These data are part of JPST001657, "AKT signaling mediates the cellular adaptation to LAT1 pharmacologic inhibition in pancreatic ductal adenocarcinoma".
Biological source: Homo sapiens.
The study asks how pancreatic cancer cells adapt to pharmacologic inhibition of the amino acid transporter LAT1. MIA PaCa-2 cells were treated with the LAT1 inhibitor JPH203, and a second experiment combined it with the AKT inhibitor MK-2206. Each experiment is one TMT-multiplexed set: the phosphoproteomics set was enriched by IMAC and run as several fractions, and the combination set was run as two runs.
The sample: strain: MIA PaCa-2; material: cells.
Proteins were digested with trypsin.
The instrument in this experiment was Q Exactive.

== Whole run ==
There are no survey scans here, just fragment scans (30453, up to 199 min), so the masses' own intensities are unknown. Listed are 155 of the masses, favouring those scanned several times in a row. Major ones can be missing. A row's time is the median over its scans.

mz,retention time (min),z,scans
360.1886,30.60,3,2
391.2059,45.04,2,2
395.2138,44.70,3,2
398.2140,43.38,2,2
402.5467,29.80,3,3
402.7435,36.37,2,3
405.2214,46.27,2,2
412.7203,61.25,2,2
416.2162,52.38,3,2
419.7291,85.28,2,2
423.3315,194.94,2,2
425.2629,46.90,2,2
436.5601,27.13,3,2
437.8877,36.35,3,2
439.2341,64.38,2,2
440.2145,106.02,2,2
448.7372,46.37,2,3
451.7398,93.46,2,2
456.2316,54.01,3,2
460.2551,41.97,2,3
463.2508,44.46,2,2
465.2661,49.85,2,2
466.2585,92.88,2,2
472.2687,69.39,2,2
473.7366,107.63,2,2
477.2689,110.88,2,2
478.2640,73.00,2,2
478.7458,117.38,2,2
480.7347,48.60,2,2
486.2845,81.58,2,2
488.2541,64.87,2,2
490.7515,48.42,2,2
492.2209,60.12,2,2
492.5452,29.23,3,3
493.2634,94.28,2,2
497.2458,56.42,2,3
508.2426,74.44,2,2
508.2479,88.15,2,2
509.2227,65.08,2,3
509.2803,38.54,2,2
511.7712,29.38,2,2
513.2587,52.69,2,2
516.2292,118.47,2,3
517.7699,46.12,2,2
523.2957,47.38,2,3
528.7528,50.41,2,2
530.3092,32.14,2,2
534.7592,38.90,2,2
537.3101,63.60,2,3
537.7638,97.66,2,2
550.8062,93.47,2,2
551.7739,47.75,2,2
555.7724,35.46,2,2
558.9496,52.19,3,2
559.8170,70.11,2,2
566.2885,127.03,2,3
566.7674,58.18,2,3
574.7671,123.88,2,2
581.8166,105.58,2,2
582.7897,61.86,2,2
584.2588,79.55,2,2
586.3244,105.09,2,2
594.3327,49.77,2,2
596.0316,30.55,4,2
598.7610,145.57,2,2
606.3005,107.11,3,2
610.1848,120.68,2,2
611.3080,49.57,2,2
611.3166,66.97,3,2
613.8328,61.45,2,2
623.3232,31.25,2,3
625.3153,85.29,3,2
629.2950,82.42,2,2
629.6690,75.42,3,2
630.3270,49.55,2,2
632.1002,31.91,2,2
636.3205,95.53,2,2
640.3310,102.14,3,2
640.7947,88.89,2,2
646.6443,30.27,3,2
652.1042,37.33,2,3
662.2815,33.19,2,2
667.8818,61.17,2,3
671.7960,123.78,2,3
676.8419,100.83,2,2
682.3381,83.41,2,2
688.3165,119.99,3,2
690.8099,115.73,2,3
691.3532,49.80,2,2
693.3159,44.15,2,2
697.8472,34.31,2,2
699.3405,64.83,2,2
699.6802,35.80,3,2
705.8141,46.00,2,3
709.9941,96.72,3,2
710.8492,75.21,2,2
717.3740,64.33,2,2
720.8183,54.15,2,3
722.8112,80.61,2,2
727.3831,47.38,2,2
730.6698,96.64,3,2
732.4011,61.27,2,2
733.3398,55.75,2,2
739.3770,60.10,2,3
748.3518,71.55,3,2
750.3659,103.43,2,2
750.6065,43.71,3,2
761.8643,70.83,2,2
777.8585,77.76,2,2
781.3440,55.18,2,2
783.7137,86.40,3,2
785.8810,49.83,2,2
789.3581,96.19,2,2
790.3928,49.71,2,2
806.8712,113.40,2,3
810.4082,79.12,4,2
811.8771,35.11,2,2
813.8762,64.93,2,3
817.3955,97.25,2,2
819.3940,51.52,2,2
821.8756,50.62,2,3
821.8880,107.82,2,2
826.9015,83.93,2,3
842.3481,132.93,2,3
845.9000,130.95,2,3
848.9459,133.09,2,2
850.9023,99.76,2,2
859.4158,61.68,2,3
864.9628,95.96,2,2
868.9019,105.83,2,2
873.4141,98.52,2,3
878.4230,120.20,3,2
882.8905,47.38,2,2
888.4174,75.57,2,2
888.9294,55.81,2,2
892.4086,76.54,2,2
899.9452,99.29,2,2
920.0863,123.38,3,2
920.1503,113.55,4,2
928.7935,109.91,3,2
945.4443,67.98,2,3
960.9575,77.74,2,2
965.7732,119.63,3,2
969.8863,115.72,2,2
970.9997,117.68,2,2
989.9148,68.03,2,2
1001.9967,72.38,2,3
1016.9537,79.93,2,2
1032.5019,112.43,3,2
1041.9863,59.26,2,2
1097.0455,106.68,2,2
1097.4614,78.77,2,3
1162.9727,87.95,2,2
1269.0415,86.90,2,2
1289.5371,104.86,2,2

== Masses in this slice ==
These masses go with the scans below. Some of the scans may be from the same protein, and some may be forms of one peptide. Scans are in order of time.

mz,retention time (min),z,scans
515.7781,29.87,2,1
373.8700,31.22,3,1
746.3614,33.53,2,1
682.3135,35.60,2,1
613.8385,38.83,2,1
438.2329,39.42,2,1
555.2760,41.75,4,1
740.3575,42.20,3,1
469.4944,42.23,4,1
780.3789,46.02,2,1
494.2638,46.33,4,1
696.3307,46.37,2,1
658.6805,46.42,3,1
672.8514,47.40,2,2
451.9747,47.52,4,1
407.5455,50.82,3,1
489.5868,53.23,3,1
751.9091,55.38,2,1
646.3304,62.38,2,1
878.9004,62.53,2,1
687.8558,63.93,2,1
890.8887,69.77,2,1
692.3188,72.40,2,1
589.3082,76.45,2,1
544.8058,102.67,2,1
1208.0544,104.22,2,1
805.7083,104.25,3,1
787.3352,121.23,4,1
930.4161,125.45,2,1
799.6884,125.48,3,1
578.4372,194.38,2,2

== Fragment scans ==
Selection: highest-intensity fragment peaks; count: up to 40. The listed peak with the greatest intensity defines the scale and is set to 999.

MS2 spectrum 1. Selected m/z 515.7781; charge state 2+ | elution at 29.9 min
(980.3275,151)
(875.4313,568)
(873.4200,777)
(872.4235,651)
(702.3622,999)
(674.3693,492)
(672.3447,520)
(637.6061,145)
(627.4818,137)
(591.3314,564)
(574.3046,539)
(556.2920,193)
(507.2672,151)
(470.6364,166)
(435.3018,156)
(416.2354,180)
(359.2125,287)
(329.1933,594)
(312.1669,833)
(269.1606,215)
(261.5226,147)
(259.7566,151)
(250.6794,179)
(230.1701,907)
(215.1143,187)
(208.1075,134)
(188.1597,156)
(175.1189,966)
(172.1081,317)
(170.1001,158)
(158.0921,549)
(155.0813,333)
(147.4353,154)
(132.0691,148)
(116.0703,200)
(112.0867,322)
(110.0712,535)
Proposed peptides:
1. [TMT6plex]-EGTGQPGR 95%
From: PHD and RING finger domain-containing protein 1 (PHRF1, Q9P1Y6)
Explained peaks:
| m/z | ion |
|---|---|
| 702.3622 | b5 |
| 175.1189 | y1 |
| 230.1701 | intact tag |
| 312.1669 | y3-NH3 |
| 329.1933 | y3 |
| 158.0921 | y1-NH3 |
| 574.3046 | b4 |
| 672.3447 | y7 |
| 674.3693 | a5 |
| 155.0813 | int(PG) |
| 112.0867 | imm(R-NH3) |
| 359.2125 | b1 |
| 556.2920 | b4-H2O |
| 215.1143 | y2-NH3 |
| 416.2354 | b2 |
| 507.2672 | p-NH3++ |

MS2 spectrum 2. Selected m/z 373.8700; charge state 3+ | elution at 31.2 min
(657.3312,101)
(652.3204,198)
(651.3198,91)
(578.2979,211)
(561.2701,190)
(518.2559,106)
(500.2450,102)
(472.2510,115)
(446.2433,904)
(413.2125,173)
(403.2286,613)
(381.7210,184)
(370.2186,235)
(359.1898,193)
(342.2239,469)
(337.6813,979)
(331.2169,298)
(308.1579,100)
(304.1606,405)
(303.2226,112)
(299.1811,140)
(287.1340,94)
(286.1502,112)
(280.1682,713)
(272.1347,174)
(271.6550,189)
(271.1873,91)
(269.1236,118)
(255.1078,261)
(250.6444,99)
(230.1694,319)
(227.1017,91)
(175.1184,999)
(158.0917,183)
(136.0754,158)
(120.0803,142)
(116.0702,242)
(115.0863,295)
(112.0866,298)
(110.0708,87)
Proposed peptides:
1. [TMT6plex]-TDDRVER 99%
From: Microsomal glutathione S-transferase 1 (MGST1, P10620)
Explained peaks:
| m/z | ion |
|---|---|
| 175.1184 | y1 |
| 337.6813 | y5++ |
| 446.2433 | b2 |
| 280.1682 | y4++ |
| 403.2286 | y3 |
| 304.1606 | y2 |
| 230.1694 | intact tag |
| 112.0866 | imm(R-NH3) |
| 331.2169 | b1 |
| 359.1898 | b4++ |
| 561.2701 | b3 |
| 271.6550 | y4-NH3++ |
| 158.0917 | y1-NH3 |
| 272.1347 | int(DR) |
| 286.1502 | y2-H2O |
| 303.2226 | a1 |
| 500.2450 | int(DRVE) |
| 657.3312 | y5-NH3 |
| 287.1340 | y2-NH3 |

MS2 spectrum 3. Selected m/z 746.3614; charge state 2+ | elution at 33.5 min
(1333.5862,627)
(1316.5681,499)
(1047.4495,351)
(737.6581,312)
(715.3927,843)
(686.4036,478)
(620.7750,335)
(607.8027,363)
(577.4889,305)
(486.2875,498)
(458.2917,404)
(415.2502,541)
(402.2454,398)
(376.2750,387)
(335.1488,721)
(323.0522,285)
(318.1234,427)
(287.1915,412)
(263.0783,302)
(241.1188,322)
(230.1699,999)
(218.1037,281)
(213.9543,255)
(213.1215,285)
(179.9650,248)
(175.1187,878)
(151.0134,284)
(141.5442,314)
Proposed peptides:
1. [TMT6plex]-GQATQAQNEC[Carbamidomethyl]R 90%
From: Centriolin (CNTRL, Q7Z7A1)
Explained peaks:
| m/z | ion |
|---|---|
| 230.1699 | intact tag |
| 175.1187 | y1 |
| 715.3927 | b5 |
| 335.1488 | y2 |
| 415.2502 | b2 |
| 486.2875 | b3 |
| 318.1234 | y2-NH3 |
| 287.1915 | b1 |
| 458.2917 | a3 |

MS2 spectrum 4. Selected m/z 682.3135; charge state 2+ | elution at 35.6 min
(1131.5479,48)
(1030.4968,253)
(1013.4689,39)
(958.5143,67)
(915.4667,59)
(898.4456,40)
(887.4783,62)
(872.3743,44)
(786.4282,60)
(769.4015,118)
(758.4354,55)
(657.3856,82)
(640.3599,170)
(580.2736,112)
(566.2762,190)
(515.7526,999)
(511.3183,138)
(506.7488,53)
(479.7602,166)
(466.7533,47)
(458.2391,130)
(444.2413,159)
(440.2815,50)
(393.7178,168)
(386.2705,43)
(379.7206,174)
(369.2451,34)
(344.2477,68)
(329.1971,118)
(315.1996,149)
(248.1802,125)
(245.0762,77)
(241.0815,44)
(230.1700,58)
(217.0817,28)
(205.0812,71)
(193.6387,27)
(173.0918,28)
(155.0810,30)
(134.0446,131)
Proposed peptides:
1. [TMT6plex]-RAAEEEDEAD 99%
From: Parathymosin (PTMS, P20962)
Explained peaks:
| m/z | ion |
|---|---|
| 515.7526 | b7++ |
| 1030.4968 | b7 |
| 640.3599 | b4-NH3 |
| 393.7178 | b5++ |
| 511.3183 | b3-NH3 |
| 134.0446 | y1 |
| 458.2391 | b6++ |
| 769.4015 | b5-NH3 |
| 580.2736 | b8++ |
| 657.3856 | b4 |
| 245.0762 | int(ED) |
| 205.0812 | y2 |
| 887.4783 | a6 |
| 786.4282 | b5 |
| 915.4667 | b6 |
| 230.1700 | intact tag |
| 758.4354 | a5 |
| 506.7488 | b7-H2O++ |
| 440.2815 | b2-NH3 |
| 386.2705 | b1 |
| 898.4456 | b6-NH3 |
| 1013.4689 | b7-NH3 |
| 217.0817 | int(ED-CO) |

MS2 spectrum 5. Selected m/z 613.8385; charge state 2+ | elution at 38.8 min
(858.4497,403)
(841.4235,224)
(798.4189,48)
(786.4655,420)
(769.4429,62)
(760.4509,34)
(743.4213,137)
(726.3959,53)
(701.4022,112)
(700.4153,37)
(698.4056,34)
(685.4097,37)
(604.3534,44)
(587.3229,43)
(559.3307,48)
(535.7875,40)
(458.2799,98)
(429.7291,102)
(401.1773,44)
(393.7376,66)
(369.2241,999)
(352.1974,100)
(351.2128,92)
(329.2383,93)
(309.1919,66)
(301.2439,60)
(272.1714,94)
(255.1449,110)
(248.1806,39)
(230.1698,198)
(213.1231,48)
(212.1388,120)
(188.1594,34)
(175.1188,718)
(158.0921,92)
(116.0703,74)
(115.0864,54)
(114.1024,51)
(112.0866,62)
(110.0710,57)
Proposed peptides:
1. [TMT6plex]-VEERDPPR 99%
From: Eukaryotic translation initiation factor 3 subunit A (EIF3A, Q14152)
Explained peaks:
| m/z | ion |
|---|---|
| 369.2241 | y3 |
| 175.1188 | y1 |
| 858.4497 | b5 |
| 841.4235 | b5-NH3 |
| 230.1698 | intact tag |
| 743.4213 | b4 |
| 255.1449 | y2-NH3 |
| 429.7291 | b5++ |
| 352.1974 | y3-NH3 |
| 458.2799 | b2 |
| 272.1714 | y2 |
| 329.2383 | b1 |
| 351.2128 | y3-H2O |
| 158.0921 | y1-NH3 |
| 112.0866 | imm(R-NH3) |
| 301.2439 | a1 |
| 726.3959 | b4-NH3 |
| 559.3307 | a3 |
| 401.1773 | int(ERD) |
| 587.3229 | b3 |

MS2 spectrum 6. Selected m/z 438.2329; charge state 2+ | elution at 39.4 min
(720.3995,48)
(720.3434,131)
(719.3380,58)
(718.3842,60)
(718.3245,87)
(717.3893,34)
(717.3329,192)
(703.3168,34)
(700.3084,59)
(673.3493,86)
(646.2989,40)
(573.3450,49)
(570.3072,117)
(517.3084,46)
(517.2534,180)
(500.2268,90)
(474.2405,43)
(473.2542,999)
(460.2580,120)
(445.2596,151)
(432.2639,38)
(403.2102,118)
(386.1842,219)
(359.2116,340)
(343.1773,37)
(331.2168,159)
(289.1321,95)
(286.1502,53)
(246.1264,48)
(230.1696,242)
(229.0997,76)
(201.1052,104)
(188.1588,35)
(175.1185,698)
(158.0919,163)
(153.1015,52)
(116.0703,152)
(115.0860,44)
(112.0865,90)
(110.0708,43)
Proposed peptides: none found

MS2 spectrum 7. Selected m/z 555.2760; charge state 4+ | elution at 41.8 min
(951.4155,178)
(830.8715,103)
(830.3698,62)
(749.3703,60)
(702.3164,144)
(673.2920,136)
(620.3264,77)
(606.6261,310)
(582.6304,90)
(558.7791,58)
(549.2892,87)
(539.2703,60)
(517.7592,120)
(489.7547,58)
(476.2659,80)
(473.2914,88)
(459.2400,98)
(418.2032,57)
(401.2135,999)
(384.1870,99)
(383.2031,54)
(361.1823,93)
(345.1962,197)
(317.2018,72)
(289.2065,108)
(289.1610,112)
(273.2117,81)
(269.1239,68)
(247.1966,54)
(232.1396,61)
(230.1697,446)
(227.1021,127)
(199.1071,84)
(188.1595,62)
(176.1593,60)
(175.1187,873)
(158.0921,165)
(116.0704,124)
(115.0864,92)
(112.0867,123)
Proposed peptides:
1. [TMT6plex]-DNQDREENDK[TMT6plex]DPER 90%
From: Eukaryotic translation initiation factor 3 subunit A (EIF3A, Q14152)
Explained peaks:
| m/z | ion |
|---|---|
| 401.2135 | y3 |
| 175.1187 | y1 |
| 230.1697 | intact tag |
| 606.6261 | b11+++ |
| 345.1962 | b1 |
| 158.0921 | y1-NH3 |
| 673.2920 | b9++ |
| 227.1021 | int(PE) |
| 112.0867 | imm(R-NH3) |
| 384.1870 | y3-NH3 |
| 459.2400 | b2 |
| 473.2914 | int(DK[TMT6plex]) |
| 199.1071 | int(PE-CO) |
| 317.2018 | a1 |
| 383.2031 | y3-H2O |
Probable second peptide in the scan: [TMT6plex]-TSMAEGER, 2+, precursor 555.28. Ions: y3 361.1823, b3 549.2892, b4 620.3264, b5 749.3703

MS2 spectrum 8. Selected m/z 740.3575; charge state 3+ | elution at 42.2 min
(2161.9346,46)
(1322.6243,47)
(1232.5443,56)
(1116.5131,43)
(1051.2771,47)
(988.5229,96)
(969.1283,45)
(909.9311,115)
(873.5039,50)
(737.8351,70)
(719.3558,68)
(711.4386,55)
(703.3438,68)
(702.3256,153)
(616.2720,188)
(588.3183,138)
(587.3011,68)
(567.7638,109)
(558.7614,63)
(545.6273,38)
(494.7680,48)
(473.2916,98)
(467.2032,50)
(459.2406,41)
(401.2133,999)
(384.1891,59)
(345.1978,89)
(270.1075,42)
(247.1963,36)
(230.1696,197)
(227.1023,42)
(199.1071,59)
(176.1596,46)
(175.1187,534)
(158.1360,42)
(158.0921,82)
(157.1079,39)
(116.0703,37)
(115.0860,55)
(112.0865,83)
Relative to scan 7, this peptide measures about 0.98 Da heavier. The peaks in common include scan 7's b1, b2, y1 and y3.
Proposed peptides:
1. [TMT6plex]-DNQDREEN[Deamidated]DK[TMT6plex]DPER 90%
From: Eukaryotic translation initiation factor 3 subunit A (EIF3A, Q14152)
Explained peaks:
| m/z | ion |
|---|---|
| 401.2133 | y3 |
| 175.1187 | y1 |
| 230.1696 | intact tag |
| 616.2720 | b8++ |
| 702.3256 | b4 |
| 588.3183 | int(N[Deamidated]DK[TMT6plex]) |
| 909.9311 | b11++ |
| 473.2916 | int(DK[TMT6plex]) |
| 988.5229 | y6 |
| 345.1978 | b1 |
| 112.0865 | imm(R-NH3) |
| 158.0921 | y1-NH3 |
| 587.3011 | b3 |
| 703.3438 | int(N[Deamidated]DK[TMT6plex]D) |
| 558.7614 | b7++ |
| 384.1891 | y3-NH3 |
| 199.1071 | int(PE-CO) |
| 873.5039 | y5 |
| 494.7680 | y6++ |
| 1116.5131 | b7 |
| 227.1023 | int(PE) |
| 459.2406 | b2 |
| 157.1079 | y1-H2O |

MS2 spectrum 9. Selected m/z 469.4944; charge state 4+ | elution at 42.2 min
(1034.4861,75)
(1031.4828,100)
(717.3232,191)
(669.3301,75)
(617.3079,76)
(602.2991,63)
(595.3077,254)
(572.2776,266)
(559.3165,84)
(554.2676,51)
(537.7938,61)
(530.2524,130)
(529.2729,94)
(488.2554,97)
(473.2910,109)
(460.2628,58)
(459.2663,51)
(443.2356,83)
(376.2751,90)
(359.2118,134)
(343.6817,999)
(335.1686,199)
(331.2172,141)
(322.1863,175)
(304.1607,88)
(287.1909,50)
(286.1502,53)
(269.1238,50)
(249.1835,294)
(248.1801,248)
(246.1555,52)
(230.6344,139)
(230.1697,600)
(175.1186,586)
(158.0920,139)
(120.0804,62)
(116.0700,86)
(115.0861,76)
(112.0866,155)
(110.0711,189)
Proposed peptides:
1. [TMT6plex]-EENDK[TMT6plex]DPERER 99%
From: Eukaryotic translation initiation factor 3 subunit A (EIF3A, Q14152)
Explained peaks:
| m/z | ion |
|---|---|
| 343.6817 | y5++ |
| 230.1697 | intact tag |
| 175.1186 | y1 |
| 572.2776 | y4-NH3 |
| 595.3077 | b6++ |
| 335.1686 | y5-NH3++ |
| 717.3232 | b4 |
| 112.0866 | imm(R-NH3) |
| 331.2172 | a1 |
| 230.6344 | y3++ |
| 158.0920 | y1-NH3 |
| 359.2118 | b1 |
| 473.2910 | int(DK[TMT6plex]) |
| 488.2554 | b2 |
| 304.1607 | y2 |
| 443.2356 | y3-NH3 |
| 669.3301 | y5-NH3 |
| 602.2991 | b3 |
| 537.7938 | b5++ |
| 460.2628 | y3 |
| 286.1502 | y2-H2O |

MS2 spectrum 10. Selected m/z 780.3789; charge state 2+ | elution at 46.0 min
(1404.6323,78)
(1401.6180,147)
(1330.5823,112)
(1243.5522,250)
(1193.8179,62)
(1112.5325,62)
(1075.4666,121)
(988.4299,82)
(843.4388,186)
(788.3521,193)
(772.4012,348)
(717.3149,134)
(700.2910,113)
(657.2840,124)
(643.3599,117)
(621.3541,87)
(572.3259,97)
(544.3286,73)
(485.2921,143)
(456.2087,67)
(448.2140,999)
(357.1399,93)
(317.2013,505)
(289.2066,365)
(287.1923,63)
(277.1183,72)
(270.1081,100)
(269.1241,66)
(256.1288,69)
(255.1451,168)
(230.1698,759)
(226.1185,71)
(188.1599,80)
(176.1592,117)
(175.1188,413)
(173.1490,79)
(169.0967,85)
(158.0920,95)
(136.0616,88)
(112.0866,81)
Proposed peptides:
1. [TMT6plex]-SPASAEAPGDSGER 99%
From: Zinc finger protein 511 (ZNF511, Q8NB15)
Explained peaks:
| m/z | ion |
|---|---|
| 448.2140 | y4 |
| 230.1698 | intact tag |
| 317.2013 | b1 |
| 175.1188 | y1 |
| 289.2066 | a1 |
| 772.4012 | b6 |
| 1243.5522 | y13 |
| 788.3521 | y8 |
| 843.4388 | b7 |
| 485.2921 | b3 |
| 717.3149 | y7 |
| 1075.4666 | y11 |
| 643.3599 | b5 |
| 700.2910 | y7-NH3 |
| 270.1081 | int(PGD) |
| 572.3259 | b4 |
| 158.0920 | y1-NH3 |
| 357.1399 | int(PGDS) |
| 169.0967 | int(PA) |
| 988.4299 | y10 |
| 112.0866 | imm(R-NH3) |
| 544.3286 | a4 |
| 226.1185 | int(APG) |
| 256.1288 | int(PAS) |
| 456.2087 | int(PASAE) |
| 1112.5325 | b10 |

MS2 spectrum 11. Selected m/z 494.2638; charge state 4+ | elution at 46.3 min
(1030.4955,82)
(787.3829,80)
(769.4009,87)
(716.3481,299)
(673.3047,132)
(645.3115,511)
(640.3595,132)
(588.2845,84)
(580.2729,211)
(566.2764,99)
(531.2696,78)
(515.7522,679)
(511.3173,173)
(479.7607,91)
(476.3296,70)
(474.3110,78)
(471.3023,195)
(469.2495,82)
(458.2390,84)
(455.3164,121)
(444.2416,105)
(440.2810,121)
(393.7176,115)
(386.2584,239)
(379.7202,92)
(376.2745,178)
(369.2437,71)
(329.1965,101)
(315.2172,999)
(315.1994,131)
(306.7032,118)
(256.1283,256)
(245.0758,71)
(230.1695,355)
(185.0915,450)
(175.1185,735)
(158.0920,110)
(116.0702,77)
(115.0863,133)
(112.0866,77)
Compared with scan 4, the neutral mass is about 610.41 Da heavier. Recurring here: that scan's b5++, b6++, b7, b7++ and b8++.
Proposed peptides:
1. [TMT6plex]-RAAEEEDEADPK[TMT6plex]R 99%
From: Parathymosin (PTMS, P20962)
Explained peaks:
| m/z | ion |
|---|---|
| 315.2172 | y3++ |
| 175.1185 | y1 |
| 515.7522 | b7++ |
| 230.1695 | intact tag |
| 580.2729 | b8++ |
| 511.3173 | b3-NH3 |
| 673.3047 | b10++ |
| 640.3595 | b4-NH3 |
| 440.2810 | b2-NH3 |
| 455.3164 | int(PK[TMT6plex]) |
| 306.7032 | y3-NH3++ |
| 393.7176 | b5++ |
| 158.0920 | y1-NH3 |
| 329.1965 | b4++ |
| 769.4009 | b5-NH3 |
| 458.2390 | b6++ |
| 1030.4955 | b7 |
| 112.0866 | imm(R-NH3) |
| 245.0758 | int(ED) |

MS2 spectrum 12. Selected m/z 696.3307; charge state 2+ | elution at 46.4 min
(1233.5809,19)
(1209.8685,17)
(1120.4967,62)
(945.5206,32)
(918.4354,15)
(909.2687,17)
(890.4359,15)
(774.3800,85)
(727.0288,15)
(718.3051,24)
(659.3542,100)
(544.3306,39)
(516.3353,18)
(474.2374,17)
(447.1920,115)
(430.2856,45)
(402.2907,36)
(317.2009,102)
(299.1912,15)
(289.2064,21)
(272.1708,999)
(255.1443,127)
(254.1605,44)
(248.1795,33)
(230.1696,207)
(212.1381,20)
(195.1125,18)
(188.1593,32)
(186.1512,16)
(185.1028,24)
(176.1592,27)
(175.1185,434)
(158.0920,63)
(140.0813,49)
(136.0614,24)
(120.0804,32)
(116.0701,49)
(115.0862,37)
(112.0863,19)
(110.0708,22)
Proposed peptides:
1. [TMT6plex]-SLNDDGSSDPR 99%
From: Atrophin-1 (ATN1, P54259)
Explained peaks:
| m/z | ion |
|---|---|
| 272.1708 | y2 |
| 175.1185 | y1 |
| 230.1696 | intact tag |
| 255.1443 | y2-NH3 |
| 317.2009 | b1 |
| 659.3542 | b4 |
| 774.3800 | b5 |
| 158.0920 | y1-NH3 |
| 1120.4967 | b9 |
| 430.2856 | b2 |
| 254.1605 | y2-H2O |
| 544.3306 | b3 |
| 402.2907 | a2 |
| 289.2064 | a1 |
| 112.0863 | imm(R-NH3) |
| 516.3353 | a3 |
| 918.4354 | b7 |
| 890.4359 | a7 |

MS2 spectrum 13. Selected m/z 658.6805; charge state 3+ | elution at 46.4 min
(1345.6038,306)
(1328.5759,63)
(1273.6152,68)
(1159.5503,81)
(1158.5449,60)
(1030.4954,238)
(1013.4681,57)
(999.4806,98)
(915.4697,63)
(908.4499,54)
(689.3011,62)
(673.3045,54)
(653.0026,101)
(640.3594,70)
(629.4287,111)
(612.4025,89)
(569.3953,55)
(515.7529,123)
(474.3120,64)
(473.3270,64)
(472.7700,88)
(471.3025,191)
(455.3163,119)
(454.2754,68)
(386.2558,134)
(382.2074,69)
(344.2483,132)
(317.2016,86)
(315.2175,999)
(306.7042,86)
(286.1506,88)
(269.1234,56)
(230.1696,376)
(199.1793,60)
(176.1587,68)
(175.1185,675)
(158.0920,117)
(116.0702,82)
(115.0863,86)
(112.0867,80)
The same neutral mass as scan 11, at another charge and at about the same time. The peaks in common include scan 11's b7, b7++, b10++, y1 and y3++.
Proposed peptides:
1. [TMT6plex]-RAAEEEDEADPK[TMT6plex]R 90%
From: Parathymosin (PTMS, P20962)
Explained peaks:
| m/z | ion |
|---|---|
| 315.2175 | y3++ |
| 175.1185 | y1 |
| 230.1696 | intact tag |
| 1345.6038 | b10 |
| 1030.4954 | b7 |
| 515.7529 | b7++ |
| 455.3163 | int(PK[TMT6plex]) |
| 158.0920 | y1-NH3 |
| 629.4287 | y3 |
| 653.0026 | p-NH3+++ |
| 612.4025 | y3-NH3 |
| 472.7700 | y6++ |
| 306.7042 | y3-NH3++ |
| 1159.5503 | b8 |
| 112.0867 | imm(R-NH3) |
| 640.3594 | b4-NH3 |
| 1328.5759 | b10-NH3 |
| 915.4697 | b6 |
| 1013.4681 | b7-NH3 |
| 673.3045 | b10++ |

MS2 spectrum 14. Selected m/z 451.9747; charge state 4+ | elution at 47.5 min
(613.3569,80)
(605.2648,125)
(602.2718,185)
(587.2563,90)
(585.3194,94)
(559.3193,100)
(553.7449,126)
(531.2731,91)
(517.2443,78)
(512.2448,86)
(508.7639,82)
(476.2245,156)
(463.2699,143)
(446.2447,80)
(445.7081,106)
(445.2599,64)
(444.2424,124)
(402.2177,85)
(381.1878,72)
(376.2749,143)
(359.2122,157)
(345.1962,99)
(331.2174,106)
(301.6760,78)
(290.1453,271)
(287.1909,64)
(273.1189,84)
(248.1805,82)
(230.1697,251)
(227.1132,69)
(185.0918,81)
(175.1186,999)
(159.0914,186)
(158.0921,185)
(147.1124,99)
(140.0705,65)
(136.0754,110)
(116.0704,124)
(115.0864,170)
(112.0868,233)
Proposed peptides:
1. [TMT6plex]-ESRPSEEREWDR 99%
From: Eukaryotic translation initiation factor 3 subunit A (EIF3A, Q14152)
Explained peaks:
| m/z | ion |
|---|---|
| 175.1186 | y1 |
| 290.1453 | y2 |
| 230.1697 | intact tag |
| 112.0868 | imm(R-NH3) |
| 159.0914 | imm(W) |
| 158.0921 | y1-NH3 |
| 602.2718 | y9++ |
| 359.2122 | b1 |
| 476.2245 | y3 |
| 553.7449 | y8++ |
| 605.2648 | y4 |
| 445.7081 | y6++ |
| 331.2174 | a1 |
| 585.3194 | b3-NH3 |
| 587.2563 | y4-H2O |
| 273.1189 | y2-NH3 |
| 185.0918 | int(PS) |
| 446.2447 | b2 |
| 301.6760 | b3++ |
| 381.1878 | y5++ |

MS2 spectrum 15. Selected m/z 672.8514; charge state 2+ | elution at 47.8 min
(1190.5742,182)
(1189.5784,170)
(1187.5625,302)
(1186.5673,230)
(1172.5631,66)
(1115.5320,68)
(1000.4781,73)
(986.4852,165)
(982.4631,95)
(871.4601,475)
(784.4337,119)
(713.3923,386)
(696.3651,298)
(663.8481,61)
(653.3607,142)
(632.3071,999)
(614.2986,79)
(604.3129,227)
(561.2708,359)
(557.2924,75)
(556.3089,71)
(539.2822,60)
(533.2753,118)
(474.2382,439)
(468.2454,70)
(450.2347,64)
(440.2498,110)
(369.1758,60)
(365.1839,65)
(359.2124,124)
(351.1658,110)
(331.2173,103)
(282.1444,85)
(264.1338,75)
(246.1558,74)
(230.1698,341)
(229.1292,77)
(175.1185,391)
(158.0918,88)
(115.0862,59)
Proposed peptides:
1. [TMT6plex]-EDSAPPSSVAR 99%
From: GTP-binding protein 4 (GTPBP4, Q9BZE4)
Explained peaks:
| m/z | ion |
|---|---|
| 632.3071 | b4 |
| 871.4601 | y9 |
| 474.2382 | b2 |
| 175.1185 | y1 |
| 713.3923 | y7 |
| 561.2708 | b3 |
| 230.1698 | intact tag |
| 696.3651 | y7-NH3 |
| 604.3129 | a4 |
| 986.4852 | y10 |
| 359.2124 | b1 |
| 784.4337 | y8 |
| 533.2753 | a3 |
| 331.2173 | a1 |
| 982.4631 | b8-H2O |
| 158.0918 | y1-NH3 |
| 282.1444 | int(PPS) |
| 614.2986 | b4-H2O |
| 229.1292 | y2-NH3 |
| 264.1338 | int(PPS-H2O) |
| 246.1558 | y2 |
| 1000.4781 | b8 |
| 468.2454 | int(PPSSV) |
| 663.8481 | p-H2O++ |
| 369.1758 | int(PPSS) |
| 539.2822 | int(PPSSVA) |

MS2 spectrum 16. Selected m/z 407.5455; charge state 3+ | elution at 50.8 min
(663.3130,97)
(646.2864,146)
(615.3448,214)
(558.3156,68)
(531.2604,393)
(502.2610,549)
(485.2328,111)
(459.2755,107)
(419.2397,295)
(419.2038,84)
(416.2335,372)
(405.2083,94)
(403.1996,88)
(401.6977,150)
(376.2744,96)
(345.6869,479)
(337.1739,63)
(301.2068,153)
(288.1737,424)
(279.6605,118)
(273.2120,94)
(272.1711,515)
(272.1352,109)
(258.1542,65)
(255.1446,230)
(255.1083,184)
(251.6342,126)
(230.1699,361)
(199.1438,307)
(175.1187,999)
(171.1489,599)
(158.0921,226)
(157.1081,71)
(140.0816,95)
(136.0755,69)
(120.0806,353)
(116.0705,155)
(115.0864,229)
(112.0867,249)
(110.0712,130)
Proposed peptides:
1. [TMT6plex]-ADDDRFPR 99%
From: Eukaryotic translation initiation factor 3 subunit A (EIF3A, Q14152)
Explained peaks:
| m/z | ion |
|---|---|
| 175.1187 | y1 |
| 272.1711 | y2 |
| 345.6869 | y5++ |
| 288.1737 | y4++ |
| 531.2604 | b3 |
| 416.2335 | b2 |
| 230.1699 | intact tag |
| 120.0806 | imm(F) |
| 419.2397 | y3 |
| 112.0867 | imm(R-NH3) |
| 255.1446 | y2-NH3 |
| 158.0921 | y1-NH3 |
| 301.2068 | b1 |
| 401.6977 | b5++ |
| 646.2864 | b4 |
| 279.6605 | y4-NH3++ |
| 272.1352 | int(DR) |
| 273.2120 | a1 |
| 403.1996 | y6++ |
| 419.2038 | int(DRF) |
| 157.1081 | y1-H2O |
| 558.3156 | y4-NH3 |
| 337.1739 | y5-NH3++ |

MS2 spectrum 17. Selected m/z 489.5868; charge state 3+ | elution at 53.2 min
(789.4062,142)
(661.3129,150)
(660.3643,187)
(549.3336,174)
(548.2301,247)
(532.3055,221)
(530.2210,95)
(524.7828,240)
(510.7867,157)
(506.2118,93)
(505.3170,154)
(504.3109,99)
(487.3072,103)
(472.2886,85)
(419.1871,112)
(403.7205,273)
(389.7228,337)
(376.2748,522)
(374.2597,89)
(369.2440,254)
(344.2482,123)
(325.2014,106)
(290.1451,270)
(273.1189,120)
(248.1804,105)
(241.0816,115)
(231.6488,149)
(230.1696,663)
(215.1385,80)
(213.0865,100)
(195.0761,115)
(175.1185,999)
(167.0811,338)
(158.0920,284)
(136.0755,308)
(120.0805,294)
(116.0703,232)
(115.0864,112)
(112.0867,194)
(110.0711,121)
Proposed peptides:
1. [TMT6plex]-RYQEIEEDR 99%
From: Coiled-coil domain-containing protein 9 (CCDC9, Q9Y3X0)
Explained peaks:
| m/z | ion |
|---|---|
| 175.1185 | y1 |
| 230.1696 | intact tag |
| 136.0755 | imm(Y) |
| 158.0920 | y1-NH3 |
| 403.7205 | b4++ |
| 290.1451 | y2 |
| 548.2301 | y4 |
| 524.7828 | b6++ |
| 532.3055 | b2-NH3 |
| 112.0867 | imm(R-NH3) |
| 660.3643 | b3-NH3 |
| 549.3336 | b2 |
| 661.3129 | y5 |
| 789.4062 | b4-NH3 |
| 273.1189 | y2-NH3 |
| 419.1871 | y3 |
| 530.2210 | y4-H2O |

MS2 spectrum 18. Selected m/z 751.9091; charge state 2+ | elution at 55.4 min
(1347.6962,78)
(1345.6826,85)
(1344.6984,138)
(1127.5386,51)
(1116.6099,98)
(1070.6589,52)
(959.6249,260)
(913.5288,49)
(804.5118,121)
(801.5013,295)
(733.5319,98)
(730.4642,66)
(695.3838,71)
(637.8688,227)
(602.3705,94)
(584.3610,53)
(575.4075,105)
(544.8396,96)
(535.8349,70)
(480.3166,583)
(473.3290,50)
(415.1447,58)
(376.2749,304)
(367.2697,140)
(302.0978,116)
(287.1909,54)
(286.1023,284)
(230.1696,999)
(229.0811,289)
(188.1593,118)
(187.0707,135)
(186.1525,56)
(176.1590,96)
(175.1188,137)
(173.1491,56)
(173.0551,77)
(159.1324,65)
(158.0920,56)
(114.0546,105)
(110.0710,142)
Proposed peptides:
1. [Acetyl]-ADGEEPEK[TMT6plex]K[TMT6plex] 99%
From: NEDD8-activating enzyme E1 catalytic subunit (UBA3, Q8TBC4)
Explained peaks:
| m/z | ion |
|---|---|
| 230.1696 | intact tag |
| 480.3166 | y4++ |
| 376.2749 | y1 |
| 229.0811 | b2 |
| 286.1023 | b3 |
| 959.6249 | y4 |
| 637.8688 | y7++ |
| 187.0707 | int(GE) |
| 302.0978 | int(DGE) |
| 114.0546 | b1 |
| 733.5319 | y2 |
| 544.8396 | y5++ |
| 173.0551 | int(DG) |
| 695.3838 | y8++ |
| 535.8349 | y5-H2O++ |
| 415.1447 | b4 |
| 584.3610 | int(PEK[TMT6plex]) |
| 1070.6589 | y5-H2O |
| 1127.5386 | b8 |

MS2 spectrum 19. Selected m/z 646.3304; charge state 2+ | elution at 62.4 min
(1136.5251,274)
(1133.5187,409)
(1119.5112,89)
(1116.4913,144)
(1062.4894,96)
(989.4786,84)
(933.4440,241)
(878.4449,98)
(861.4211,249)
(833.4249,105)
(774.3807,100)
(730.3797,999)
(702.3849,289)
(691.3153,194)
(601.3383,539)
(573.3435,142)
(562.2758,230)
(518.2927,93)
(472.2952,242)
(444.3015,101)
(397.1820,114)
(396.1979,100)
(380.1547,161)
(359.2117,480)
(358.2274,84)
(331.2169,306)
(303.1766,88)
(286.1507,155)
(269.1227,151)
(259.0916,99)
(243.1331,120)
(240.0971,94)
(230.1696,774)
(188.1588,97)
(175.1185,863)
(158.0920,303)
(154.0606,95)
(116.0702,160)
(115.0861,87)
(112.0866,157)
Proposed peptides:
1. [TMT6plex]-ELEEMQQR 99%
From: Differentially expressed in FDCP 6 homolog (DEF6, Q9H4E7)
Explained peaks:
| m/z | ion |
|---|---|
| 730.3797 | b4 |
| 175.1185 | y1 |
| 230.1696 | intact tag |
| 601.3383 | b3 |
| 359.2117 | b1 |
| 331.2169 | a1 |
| 158.0920 | y1-NH3 |
| 702.3849 | a4 |
| 861.4211 | b5 |
| 472.2952 | b2 |
| 933.4440 | y7 |
| 562.2758 | y4 |
| 691.3153 | y5 |
| 112.0866 | imm(R-NH3) |
| 286.1507 | y2-NH3 |
| 573.3435 | a3 |
| 243.1331 | int(LE) |
| 833.4249 | a5 |
| 444.3015 | a2 |
| 259.0916 | int(EE) |
| 303.1766 | y2 |
| 989.4786 | b6 |

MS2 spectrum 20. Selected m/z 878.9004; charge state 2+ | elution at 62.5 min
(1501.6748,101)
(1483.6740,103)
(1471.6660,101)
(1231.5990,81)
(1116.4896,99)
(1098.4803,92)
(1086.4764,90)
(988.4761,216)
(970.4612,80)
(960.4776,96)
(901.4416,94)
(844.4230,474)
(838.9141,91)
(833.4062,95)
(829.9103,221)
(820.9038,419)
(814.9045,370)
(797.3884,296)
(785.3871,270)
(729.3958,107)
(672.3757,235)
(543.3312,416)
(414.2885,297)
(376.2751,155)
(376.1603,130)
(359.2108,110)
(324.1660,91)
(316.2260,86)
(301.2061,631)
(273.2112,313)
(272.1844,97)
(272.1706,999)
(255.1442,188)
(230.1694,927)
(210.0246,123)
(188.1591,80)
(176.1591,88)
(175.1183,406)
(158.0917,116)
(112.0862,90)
Proposed peptides:
1. [TMT6plex]-ALEEGDGSVSGSS[Phospho]PR 90%
2. [TMT6plex]-ALEEGDGSVSGS[Phospho]SPR 5%
The peaks do not settle the modification site.
From: Formin-binding protein 4 (FNBP4, Q8N3X1)
Explained peaks (top candidate):
| m/z | ion |
|---|---|
| 272.1706 | y2 |
| 230.1694 | intact tag |
| 301.2061 | b1 |
| 844.4230 | b6 |
| 543.3312 | b3 |
| 175.1183 | y1 |
| 273.2112 | a1 |
| 414.2885 | b2 |
| 672.3757 | b4 |
| 829.9103 | p-H3PO4++ |
| 988.4761 | b8 |
| 255.1442 | y2-NH3 |
| 376.1603 | y7-H2O++ |
| 158.0917 | y1-NH3 |
| 729.3958 | b5 |
| 1116.4896 | y12-H3PO4 |
| 960.4776 | a8 |
| 901.4416 | b7 |
| 112.0862 | imm(R-NH3) |
| 1231.5990 | b11 |
| 970.4612 | b8-H2O |

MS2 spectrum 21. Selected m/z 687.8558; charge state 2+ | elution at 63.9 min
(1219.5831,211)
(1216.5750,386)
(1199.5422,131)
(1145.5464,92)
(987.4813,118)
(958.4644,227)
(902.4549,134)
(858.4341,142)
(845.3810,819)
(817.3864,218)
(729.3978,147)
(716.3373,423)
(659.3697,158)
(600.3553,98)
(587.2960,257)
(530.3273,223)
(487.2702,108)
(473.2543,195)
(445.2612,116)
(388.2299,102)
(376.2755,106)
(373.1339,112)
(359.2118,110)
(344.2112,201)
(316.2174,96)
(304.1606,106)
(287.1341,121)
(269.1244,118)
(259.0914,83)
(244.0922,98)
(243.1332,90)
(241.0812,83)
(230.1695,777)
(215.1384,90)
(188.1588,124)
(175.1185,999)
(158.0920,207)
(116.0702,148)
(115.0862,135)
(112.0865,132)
Proposed peptides:
1. [TMT6plex]-EQLEEEAAAR 95%
From: Myosin-14 (MYH14, Q7Z406)
Explained peaks:
| m/z | ion |
|---|---|
| 175.1185 | y1 |
| 230.1695 | intact tag |
| 158.0920 | y1-NH3 |
| 729.3978 | b4 |
| 858.4341 | b5 |
| 112.0865 | imm(R-NH3) |
| 987.4813 | b6 |
| 359.2118 | b1 |
| 487.2702 | b2 |
| 388.2299 | y4 |
| 600.3553 | b3 |
Probable second peptide in the scan: [TMT6plex]-NENEEILER, 2+, precursor 687.86. Ions: y2 304.1606, b2 473.2543, y4 530.3273, b3 587.2960, y5 659.3697, b4 716.3373, b5 845.3810, y7 902.4549, b6 958.4644

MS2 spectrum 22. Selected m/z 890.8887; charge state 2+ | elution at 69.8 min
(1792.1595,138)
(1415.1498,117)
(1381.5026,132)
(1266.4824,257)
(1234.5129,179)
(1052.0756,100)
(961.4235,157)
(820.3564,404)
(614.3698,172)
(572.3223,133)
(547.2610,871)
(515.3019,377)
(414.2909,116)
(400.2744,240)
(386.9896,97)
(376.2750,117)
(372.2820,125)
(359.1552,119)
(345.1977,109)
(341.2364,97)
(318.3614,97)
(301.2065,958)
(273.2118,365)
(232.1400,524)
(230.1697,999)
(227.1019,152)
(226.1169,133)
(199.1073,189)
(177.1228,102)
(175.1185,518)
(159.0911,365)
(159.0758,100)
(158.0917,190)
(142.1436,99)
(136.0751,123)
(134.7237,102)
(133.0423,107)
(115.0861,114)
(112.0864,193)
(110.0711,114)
Proposed peptides:
1. [TMT6plex]-AVDGGC[Carbamidomethyl]GDTGDWEGR 99%
From: NEDD8-activating enzyme E1 catalytic subunit (UBA3, Q8TBC4)
Explained peaks:
| m/z | ion |
|---|---|
| 230.1697 | intact tag |
| 301.2065 | b1 |
| 547.2610 | y4 |
| 232.1400 | y2 |
| 175.1185 | y1 |
| 820.3564 | y7 |
| 515.3019 | b3 |
| 159.0911 | imm(W) |
| 273.2118 | a1 |
| 1266.4824 | y12 |
| 400.2744 | b2 |
| 112.0864 | imm(R-NH3) |
| 158.0917 | y1-NH3 |
| 1234.5129 | b11 |
| 961.4235 | b8 |
| 572.3223 | b4 |
| 1381.5026 | y13 |
| 372.2820 | a2 |
| 133.0423 | imm(C(cam)) |
| 159.0758 | int(TG) |

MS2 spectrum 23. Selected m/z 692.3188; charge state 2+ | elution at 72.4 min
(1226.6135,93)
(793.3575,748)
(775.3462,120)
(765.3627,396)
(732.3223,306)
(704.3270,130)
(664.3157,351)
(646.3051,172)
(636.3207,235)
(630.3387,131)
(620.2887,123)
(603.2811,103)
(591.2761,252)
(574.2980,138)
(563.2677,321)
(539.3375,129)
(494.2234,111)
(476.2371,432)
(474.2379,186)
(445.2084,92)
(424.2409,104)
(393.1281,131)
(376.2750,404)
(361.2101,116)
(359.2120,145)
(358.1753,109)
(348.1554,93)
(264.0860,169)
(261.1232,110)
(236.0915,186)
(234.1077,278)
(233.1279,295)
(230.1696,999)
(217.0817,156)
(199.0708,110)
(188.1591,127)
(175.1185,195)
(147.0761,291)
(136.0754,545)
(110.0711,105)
Proposed peptides:
1. [TMT6plex]-MDSTEPPYSQ 99%
From: Elongation factor 1-alpha 1 (EEF1A1, P68104) (or a close relative)
Explained peaks:
| m/z | ion |
|---|---|
| 230.1696 | intact tag |
| 793.3575 | b5 |
| 136.0754 | imm(Y) |
| 476.2371 | b2 |
| 765.3627 | a5 |
| 664.3157 | b4 |
| 563.2677 | b3 |
| 233.1279 | int(PY-CO) |
| 147.0761 | y1 |
| 234.1077 | y2 |
| 591.2761 | y5 |
| 636.3207 | a4 |
| 646.3051 | b4-H2O |
| 217.0817 | y2-NH3 |
| 775.3462 | b5-H2O |
| 361.2101 | b1 |
| 494.2234 | y4 |
| 261.1232 | int(PY) |
| 358.1753 | int(PPY) |
| 348.1554 | int(PYS) |
| 445.2084 | int(PPYS) |

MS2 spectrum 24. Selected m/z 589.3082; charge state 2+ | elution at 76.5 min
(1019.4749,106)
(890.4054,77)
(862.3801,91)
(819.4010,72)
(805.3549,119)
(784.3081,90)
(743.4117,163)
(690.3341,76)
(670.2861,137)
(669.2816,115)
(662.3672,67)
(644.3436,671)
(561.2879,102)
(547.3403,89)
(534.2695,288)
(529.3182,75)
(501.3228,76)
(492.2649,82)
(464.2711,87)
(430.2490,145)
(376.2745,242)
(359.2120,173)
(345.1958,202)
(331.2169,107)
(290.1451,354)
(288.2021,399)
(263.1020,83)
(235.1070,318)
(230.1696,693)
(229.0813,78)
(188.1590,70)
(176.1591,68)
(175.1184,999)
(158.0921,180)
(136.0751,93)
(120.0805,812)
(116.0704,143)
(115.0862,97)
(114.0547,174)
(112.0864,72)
Proposed peptides:
1. [TMT6plex]-EGLDVMER 99%
From: E3 ubiquitin-protein ligase MARCHF5 (MARCHF5, Q9NX47)
Explained peaks:
| m/z | ion |
|---|---|
| 175.1184 | y1 |
| 230.1696 | intact tag |
| 644.3436 | b4 |
| 534.2695 | y4 |
| 158.0921 | y1-NH3 |
| 359.2120 | b1 |
| 743.4117 | b5 |
| 331.2169 | a1 |
| 501.3228 | a3 |
| 529.3182 | b3 |
| 819.4010 | y7 |
| 112.0864 | imm(R-NH3) |

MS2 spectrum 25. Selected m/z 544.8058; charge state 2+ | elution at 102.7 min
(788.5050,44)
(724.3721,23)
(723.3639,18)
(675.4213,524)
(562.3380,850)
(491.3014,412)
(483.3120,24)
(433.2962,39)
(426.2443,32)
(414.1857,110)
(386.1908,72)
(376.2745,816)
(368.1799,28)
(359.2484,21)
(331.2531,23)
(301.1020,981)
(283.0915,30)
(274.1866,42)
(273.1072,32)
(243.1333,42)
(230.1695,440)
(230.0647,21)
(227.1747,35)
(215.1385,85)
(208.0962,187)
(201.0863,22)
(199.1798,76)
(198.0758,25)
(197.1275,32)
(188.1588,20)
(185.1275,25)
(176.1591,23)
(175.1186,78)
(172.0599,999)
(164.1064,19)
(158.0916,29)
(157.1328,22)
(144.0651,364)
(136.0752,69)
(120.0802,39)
Proposed peptides: no confident match

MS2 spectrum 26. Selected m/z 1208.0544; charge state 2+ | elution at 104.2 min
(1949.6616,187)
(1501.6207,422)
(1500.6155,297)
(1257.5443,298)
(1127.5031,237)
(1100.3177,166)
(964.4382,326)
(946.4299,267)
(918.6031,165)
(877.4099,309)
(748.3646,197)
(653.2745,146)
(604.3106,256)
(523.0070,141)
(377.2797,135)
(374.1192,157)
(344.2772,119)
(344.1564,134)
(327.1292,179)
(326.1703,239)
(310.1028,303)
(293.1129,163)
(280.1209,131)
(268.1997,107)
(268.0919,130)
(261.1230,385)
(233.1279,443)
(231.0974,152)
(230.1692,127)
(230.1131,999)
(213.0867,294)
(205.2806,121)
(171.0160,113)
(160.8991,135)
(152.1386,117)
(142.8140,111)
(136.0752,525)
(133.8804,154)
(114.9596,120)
Proposed peptides:
1. [TMT6plex]-GSTEGSESYEEDPYLVVNPN 90%
From: DNA replication licensing factor MCM6 (MCM6, Q14566)
Explained peaks:
| m/z | ion |
|---|---|
| 230.1131 | y2 |
| 136.0752 | imm(Y) |
| 233.1279 | int(PY-CO) |
| 1501.6207 | b12 M+1 |
| 261.1230 | int(PY) |
| 964.4382 | b8 |
| 877.4099 | b7 |
| 1500.6155 | b12 |
| 213.0867 | y2-NH3 |
| 946.4299 | b8-H2O |
| 604.3106 | b4 |
| 1127.5031 | b9 |
| 748.3646 | b6 |
| 327.1292 | y3-NH3 |
| 293.1129 | int(YE) |
| 374.1192 | int(EED) |
| 231.0974 | int(TE) |
| 344.1564 | y3 |
| 230.1692 | intact tag |

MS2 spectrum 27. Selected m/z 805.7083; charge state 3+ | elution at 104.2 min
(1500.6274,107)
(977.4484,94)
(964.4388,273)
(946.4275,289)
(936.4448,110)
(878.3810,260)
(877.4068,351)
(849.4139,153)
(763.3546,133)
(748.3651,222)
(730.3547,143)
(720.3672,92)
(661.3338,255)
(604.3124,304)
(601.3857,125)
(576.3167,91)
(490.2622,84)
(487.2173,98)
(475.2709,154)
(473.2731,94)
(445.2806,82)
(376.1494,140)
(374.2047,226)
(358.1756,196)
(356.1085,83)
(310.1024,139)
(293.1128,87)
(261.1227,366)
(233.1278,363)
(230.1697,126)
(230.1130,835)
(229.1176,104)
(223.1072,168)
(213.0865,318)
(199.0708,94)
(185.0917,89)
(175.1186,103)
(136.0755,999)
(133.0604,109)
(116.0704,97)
Same neutral mass as scan 26, at another charge and at about the same time. Shared peaks include scan 26's b4, b6, b7, b8 and y2.
Proposed peptides:
1. [TMT6plex]-GSTEGSESYEEDPYLVVNPN 90%
From: DNA replication licensing factor MCM6 (MCM6, Q14566)
Explained peaks:
| m/z | ion |
|---|---|
| 136.0755 | imm(Y) |
| 230.1130 | y2 |
| 261.1227 | int(PY) |
| 233.1278 | int(PY-CO) |
| 877.4068 | b7 |
| 213.0865 | y2-NH3 |
| 604.3124 | b4 |
| 946.4275 | b8-H2O |
| 964.4388 | b8 |
| 661.3338 | b5 |
| 374.2047 | int(PYL) |
| 748.3651 | b6 |
| 475.2709 | b3 |
| 849.4139 | a7 |
| 730.3547 | b6-H2O |
| 376.1494 | int(DPY) |
| 230.1697 | intact tag |
| 936.4448 | a8 |
| 133.0604 | y1 |
| 473.2731 | int(PYLV) |
| 720.3672 | a6 |
| 576.3167 | a4 |
| 293.1128 | int(YE) |

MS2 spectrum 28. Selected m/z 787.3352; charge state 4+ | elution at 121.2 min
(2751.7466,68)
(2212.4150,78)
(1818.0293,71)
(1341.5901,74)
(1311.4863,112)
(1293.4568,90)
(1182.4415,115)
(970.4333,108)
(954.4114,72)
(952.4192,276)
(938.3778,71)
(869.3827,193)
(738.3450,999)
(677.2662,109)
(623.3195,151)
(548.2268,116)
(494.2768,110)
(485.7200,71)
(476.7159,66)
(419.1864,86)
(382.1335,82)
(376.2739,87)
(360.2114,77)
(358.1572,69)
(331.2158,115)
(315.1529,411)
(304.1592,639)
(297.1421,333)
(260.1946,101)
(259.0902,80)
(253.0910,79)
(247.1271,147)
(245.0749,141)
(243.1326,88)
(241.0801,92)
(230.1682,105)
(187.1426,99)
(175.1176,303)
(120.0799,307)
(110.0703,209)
Proposed peptides:
1. [TMT6plex]-TYEDMTLEELEDHEDEFNEEDER 99%
From: Phosducin-like protein 3 (PDCL3, Q9H2J4)
Explained peaks:
| m/z | ion |
|---|---|
| 738.3450 | b4 |
| 304.1592 | y2 |
| 120.0799 | imm(F) |
| 175.1176 | y1 |
| 952.4192 | b6-H2O |
| 110.0703 | imm(H) |
| 869.3827 | b5 |
| 623.3195 | b3 |
| 245.0749 | int(ED) |
| 548.2268 | y4 |
| 331.2158 | b1 |
| 1182.4415 | y9 |
| 1311.4863 | y10 |
| 494.2768 | b2 |
| 677.2662 | y5 |
| 970.4333 | b6 |
| 230.1682 | intact tag |
| 241.0801 | int(EE-H2O) |
| 243.1326 | int(LE) |
| 419.1864 | y3 |
| 382.1335 | int(EDH) |
| 259.0902 | int(EE) |
| 253.0910 | int(DH) |
| 1341.5901 | b9 |
| 938.3778 | y7 |
| 358.1572 | int(LED) |

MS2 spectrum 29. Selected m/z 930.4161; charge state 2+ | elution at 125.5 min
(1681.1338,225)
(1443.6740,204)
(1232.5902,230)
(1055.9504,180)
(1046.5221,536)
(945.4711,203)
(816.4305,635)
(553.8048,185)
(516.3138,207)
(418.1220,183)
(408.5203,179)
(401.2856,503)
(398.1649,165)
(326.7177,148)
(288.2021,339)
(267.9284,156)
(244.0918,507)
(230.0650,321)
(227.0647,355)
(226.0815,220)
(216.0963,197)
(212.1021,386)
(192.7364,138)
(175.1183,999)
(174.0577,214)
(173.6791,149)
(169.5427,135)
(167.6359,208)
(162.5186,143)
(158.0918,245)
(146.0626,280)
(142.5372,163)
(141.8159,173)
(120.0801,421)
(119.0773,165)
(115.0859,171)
Proposed peptides:
1. [Acetyl]-MQDPNADTEWNDILR 99%
From: Phosducin-like protein 3 (PDCL3, Q9H2J4)
Explained peaks:
| m/z | ion |
|---|---|
| 175.1183 | y1 |
| 816.4305 | y6 |
| 1046.5221 | y8 |
| 244.0918 | int(QD) |
| 401.2856 | y3 |
| 212.1021 | int(PN) |
| 288.2021 | y2 |
| 146.0626 | a1 |
| 158.0918 | y1-NH3 |
| 1232.5902 | y10 |
| 174.0577 | b1 |
| 516.3138 | y4 |
| 1443.6740 | y12 |
| 945.4711 | y7 |
| 216.0963 | int(QD-CO) |
| 398.1649 | int(DPNA) |

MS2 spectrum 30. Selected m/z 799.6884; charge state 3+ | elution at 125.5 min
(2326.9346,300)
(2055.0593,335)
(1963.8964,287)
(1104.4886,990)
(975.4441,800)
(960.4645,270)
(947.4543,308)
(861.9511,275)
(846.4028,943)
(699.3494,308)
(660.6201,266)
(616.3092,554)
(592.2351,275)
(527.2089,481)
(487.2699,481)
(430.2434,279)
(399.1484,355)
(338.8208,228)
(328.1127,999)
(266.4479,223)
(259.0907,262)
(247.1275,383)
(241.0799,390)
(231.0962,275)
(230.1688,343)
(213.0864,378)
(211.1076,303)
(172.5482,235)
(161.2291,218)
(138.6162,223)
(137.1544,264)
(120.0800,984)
Proposed peptides:
1. [TMT6plex]-EQETEEEIPDDAQFEMDI 90%
From: Eukaryotic translation initiation factor 4E-binding protein 3 (EIF4EBP3, O60516)
Explained peaks:
| m/z | ion |
|---|---|
| 328.1127 | int(PDD) |
| 1104.4886 | b7 |
| 120.0800 | imm(F) |
| 846.4028 | b5 |
| 975.4441 | b6 |
| 616.3092 | b3 |
| 487.2699 | b2 |
| 527.2089 | int(PDDAQ) |
| 241.0799 | int(EE-H2O) |
| 247.1275 | y2 |
| 213.0864 | int(PD) |
| 399.1484 | int(PDDA) |
| 230.1688 | intact tag |
| 699.3494 | b4-H2O |
| 947.4543 | a6 |
| 231.0962 | int(ET) |
| 259.0907 | int(EE) |

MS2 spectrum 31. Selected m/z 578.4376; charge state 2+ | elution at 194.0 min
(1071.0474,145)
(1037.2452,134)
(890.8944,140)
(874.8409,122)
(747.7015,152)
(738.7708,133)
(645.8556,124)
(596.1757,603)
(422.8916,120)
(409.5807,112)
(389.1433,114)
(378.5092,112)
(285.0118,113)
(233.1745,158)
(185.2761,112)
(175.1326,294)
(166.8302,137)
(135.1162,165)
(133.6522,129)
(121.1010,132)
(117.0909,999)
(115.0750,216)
Proposed peptides: unidentified

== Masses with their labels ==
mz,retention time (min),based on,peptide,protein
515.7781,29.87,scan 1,[TMT6plex]-EGTGQPGR,PHRF1
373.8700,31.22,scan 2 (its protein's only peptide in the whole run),[TMT6plex]-TDDRVER,MGST1 (rests on one peptide)
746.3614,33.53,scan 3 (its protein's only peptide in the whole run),[TMT6plex]-GQATQAQNEC[Carbamidomethyl]R,CNTRL (rests on one peptide)
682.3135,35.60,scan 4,[TMT6plex]-RAAEEEDEAD,PTMS
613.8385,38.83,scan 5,[TMT6plex]-VEERDPPR,EIF3A
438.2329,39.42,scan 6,unassigned,-
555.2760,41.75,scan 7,[TMT6plex]-DNQDREENDK[TMT6plex]DPER,EIF3A
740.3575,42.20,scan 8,[TMT6plex]-DNQDREEN[Deamidated]DK[TMT6plex]DPER,EIF3A
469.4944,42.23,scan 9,[TMT6plex]-EENDK[TMT6plex]DPERER,EIF3A
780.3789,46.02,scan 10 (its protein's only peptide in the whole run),[TMT6plex]-SPASAEAPGDSGER,ZNF511 (rests on one peptide)
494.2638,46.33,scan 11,[TMT6plex]-RAAEEEDEADPK[TMT6plex]R,PTMS
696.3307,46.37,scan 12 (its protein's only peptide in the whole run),[TMT6plex]-SLNDDGSSDPR,ATN1 (rests on one peptide)
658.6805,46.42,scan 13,[TMT6plex]-RAAEEEDEADPK[TMT6plex]R,PTMS
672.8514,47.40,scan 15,[TMT6plex]-EDSAPPSSVAR,GTPBP4
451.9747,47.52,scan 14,[TMT6plex]-ESRPSEEREWDR,EIF3A
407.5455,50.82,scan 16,[TMT6plex]-ADDDRFPR,EIF3A
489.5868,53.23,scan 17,[TMT6plex]-RYQEIEEDR,CCDC9
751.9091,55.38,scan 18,[Acetyl]-ADGEEPEK[TMT6plex]K[TMT6plex],UBA3
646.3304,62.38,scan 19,[TMT6plex]-ELEEMQQR,DEF6
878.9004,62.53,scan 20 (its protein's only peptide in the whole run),[TMT6plex]-ALEEGDGSVSGSS[Phospho]PR (site uncertain),FNBP4 (rests on one peptide)
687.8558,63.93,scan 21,[TMT6plex]-EQLEEEAAAR,MYH14
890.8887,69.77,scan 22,[TMT6plex]-AVDGGC[Carbamidomethyl]GDTGDWEGR,UBA3
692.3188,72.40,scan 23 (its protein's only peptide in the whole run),[TMT6plex]-MDSTEPPYSQ,EEF1A1 (or a close relative) (rests on one peptide)
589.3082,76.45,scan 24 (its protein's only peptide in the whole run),[TMT6plex]-EGLDVMER,MARCHF5 (rests on one peptide)
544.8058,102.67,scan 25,unassigned,-
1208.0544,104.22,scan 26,[TMT6plex]-GSTEGSESYEEDPYLVVNPN,MCM6
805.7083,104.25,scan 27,[TMT6plex]-GSTEGSESYEEDPYLVVNPN,MCM6
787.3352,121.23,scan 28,[TMT6plex]-TYEDMTLEELEDHEDEFNEEDER,PDCL3
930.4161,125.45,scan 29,[Acetyl]-MQDPNADTEWNDILR,PDCL3
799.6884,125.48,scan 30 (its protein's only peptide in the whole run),[TMT6plex]-EQETEEEIPDDAQFEMDI,EIF4EBP3 (rests on one peptide)
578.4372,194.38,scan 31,unassigned,-

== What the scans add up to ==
- Scans 4, 11 and 13: 2 peptides of Parathymosin (PTMS, P20962). These scans cover residues 81-93 of its 102 residues.
- Scans 5, 7, 8, 9, 14 and 16: 5 peptides of Eukaryotic translation initiation factor 3 subunit A (EIF3A, Q14152). These scans cover residues 1152-1159, 1194-1205, 1212-1227 and 1321-1328 of its 1382 residues.
- Scans 18 and 22: 2 peptides of NEDD8-activating enzyme E1 catalytic subunit (UBA3, Q8TBC4). These scans cover residues 2-10 and 23-37 of its 463 residues.
- Scans 28 and 29: 2 peptides of Phosducin-like protein 3 (PDCL3, Q9H2J4). These scans cover residues 1-15 and 47-69 of its 239 residues.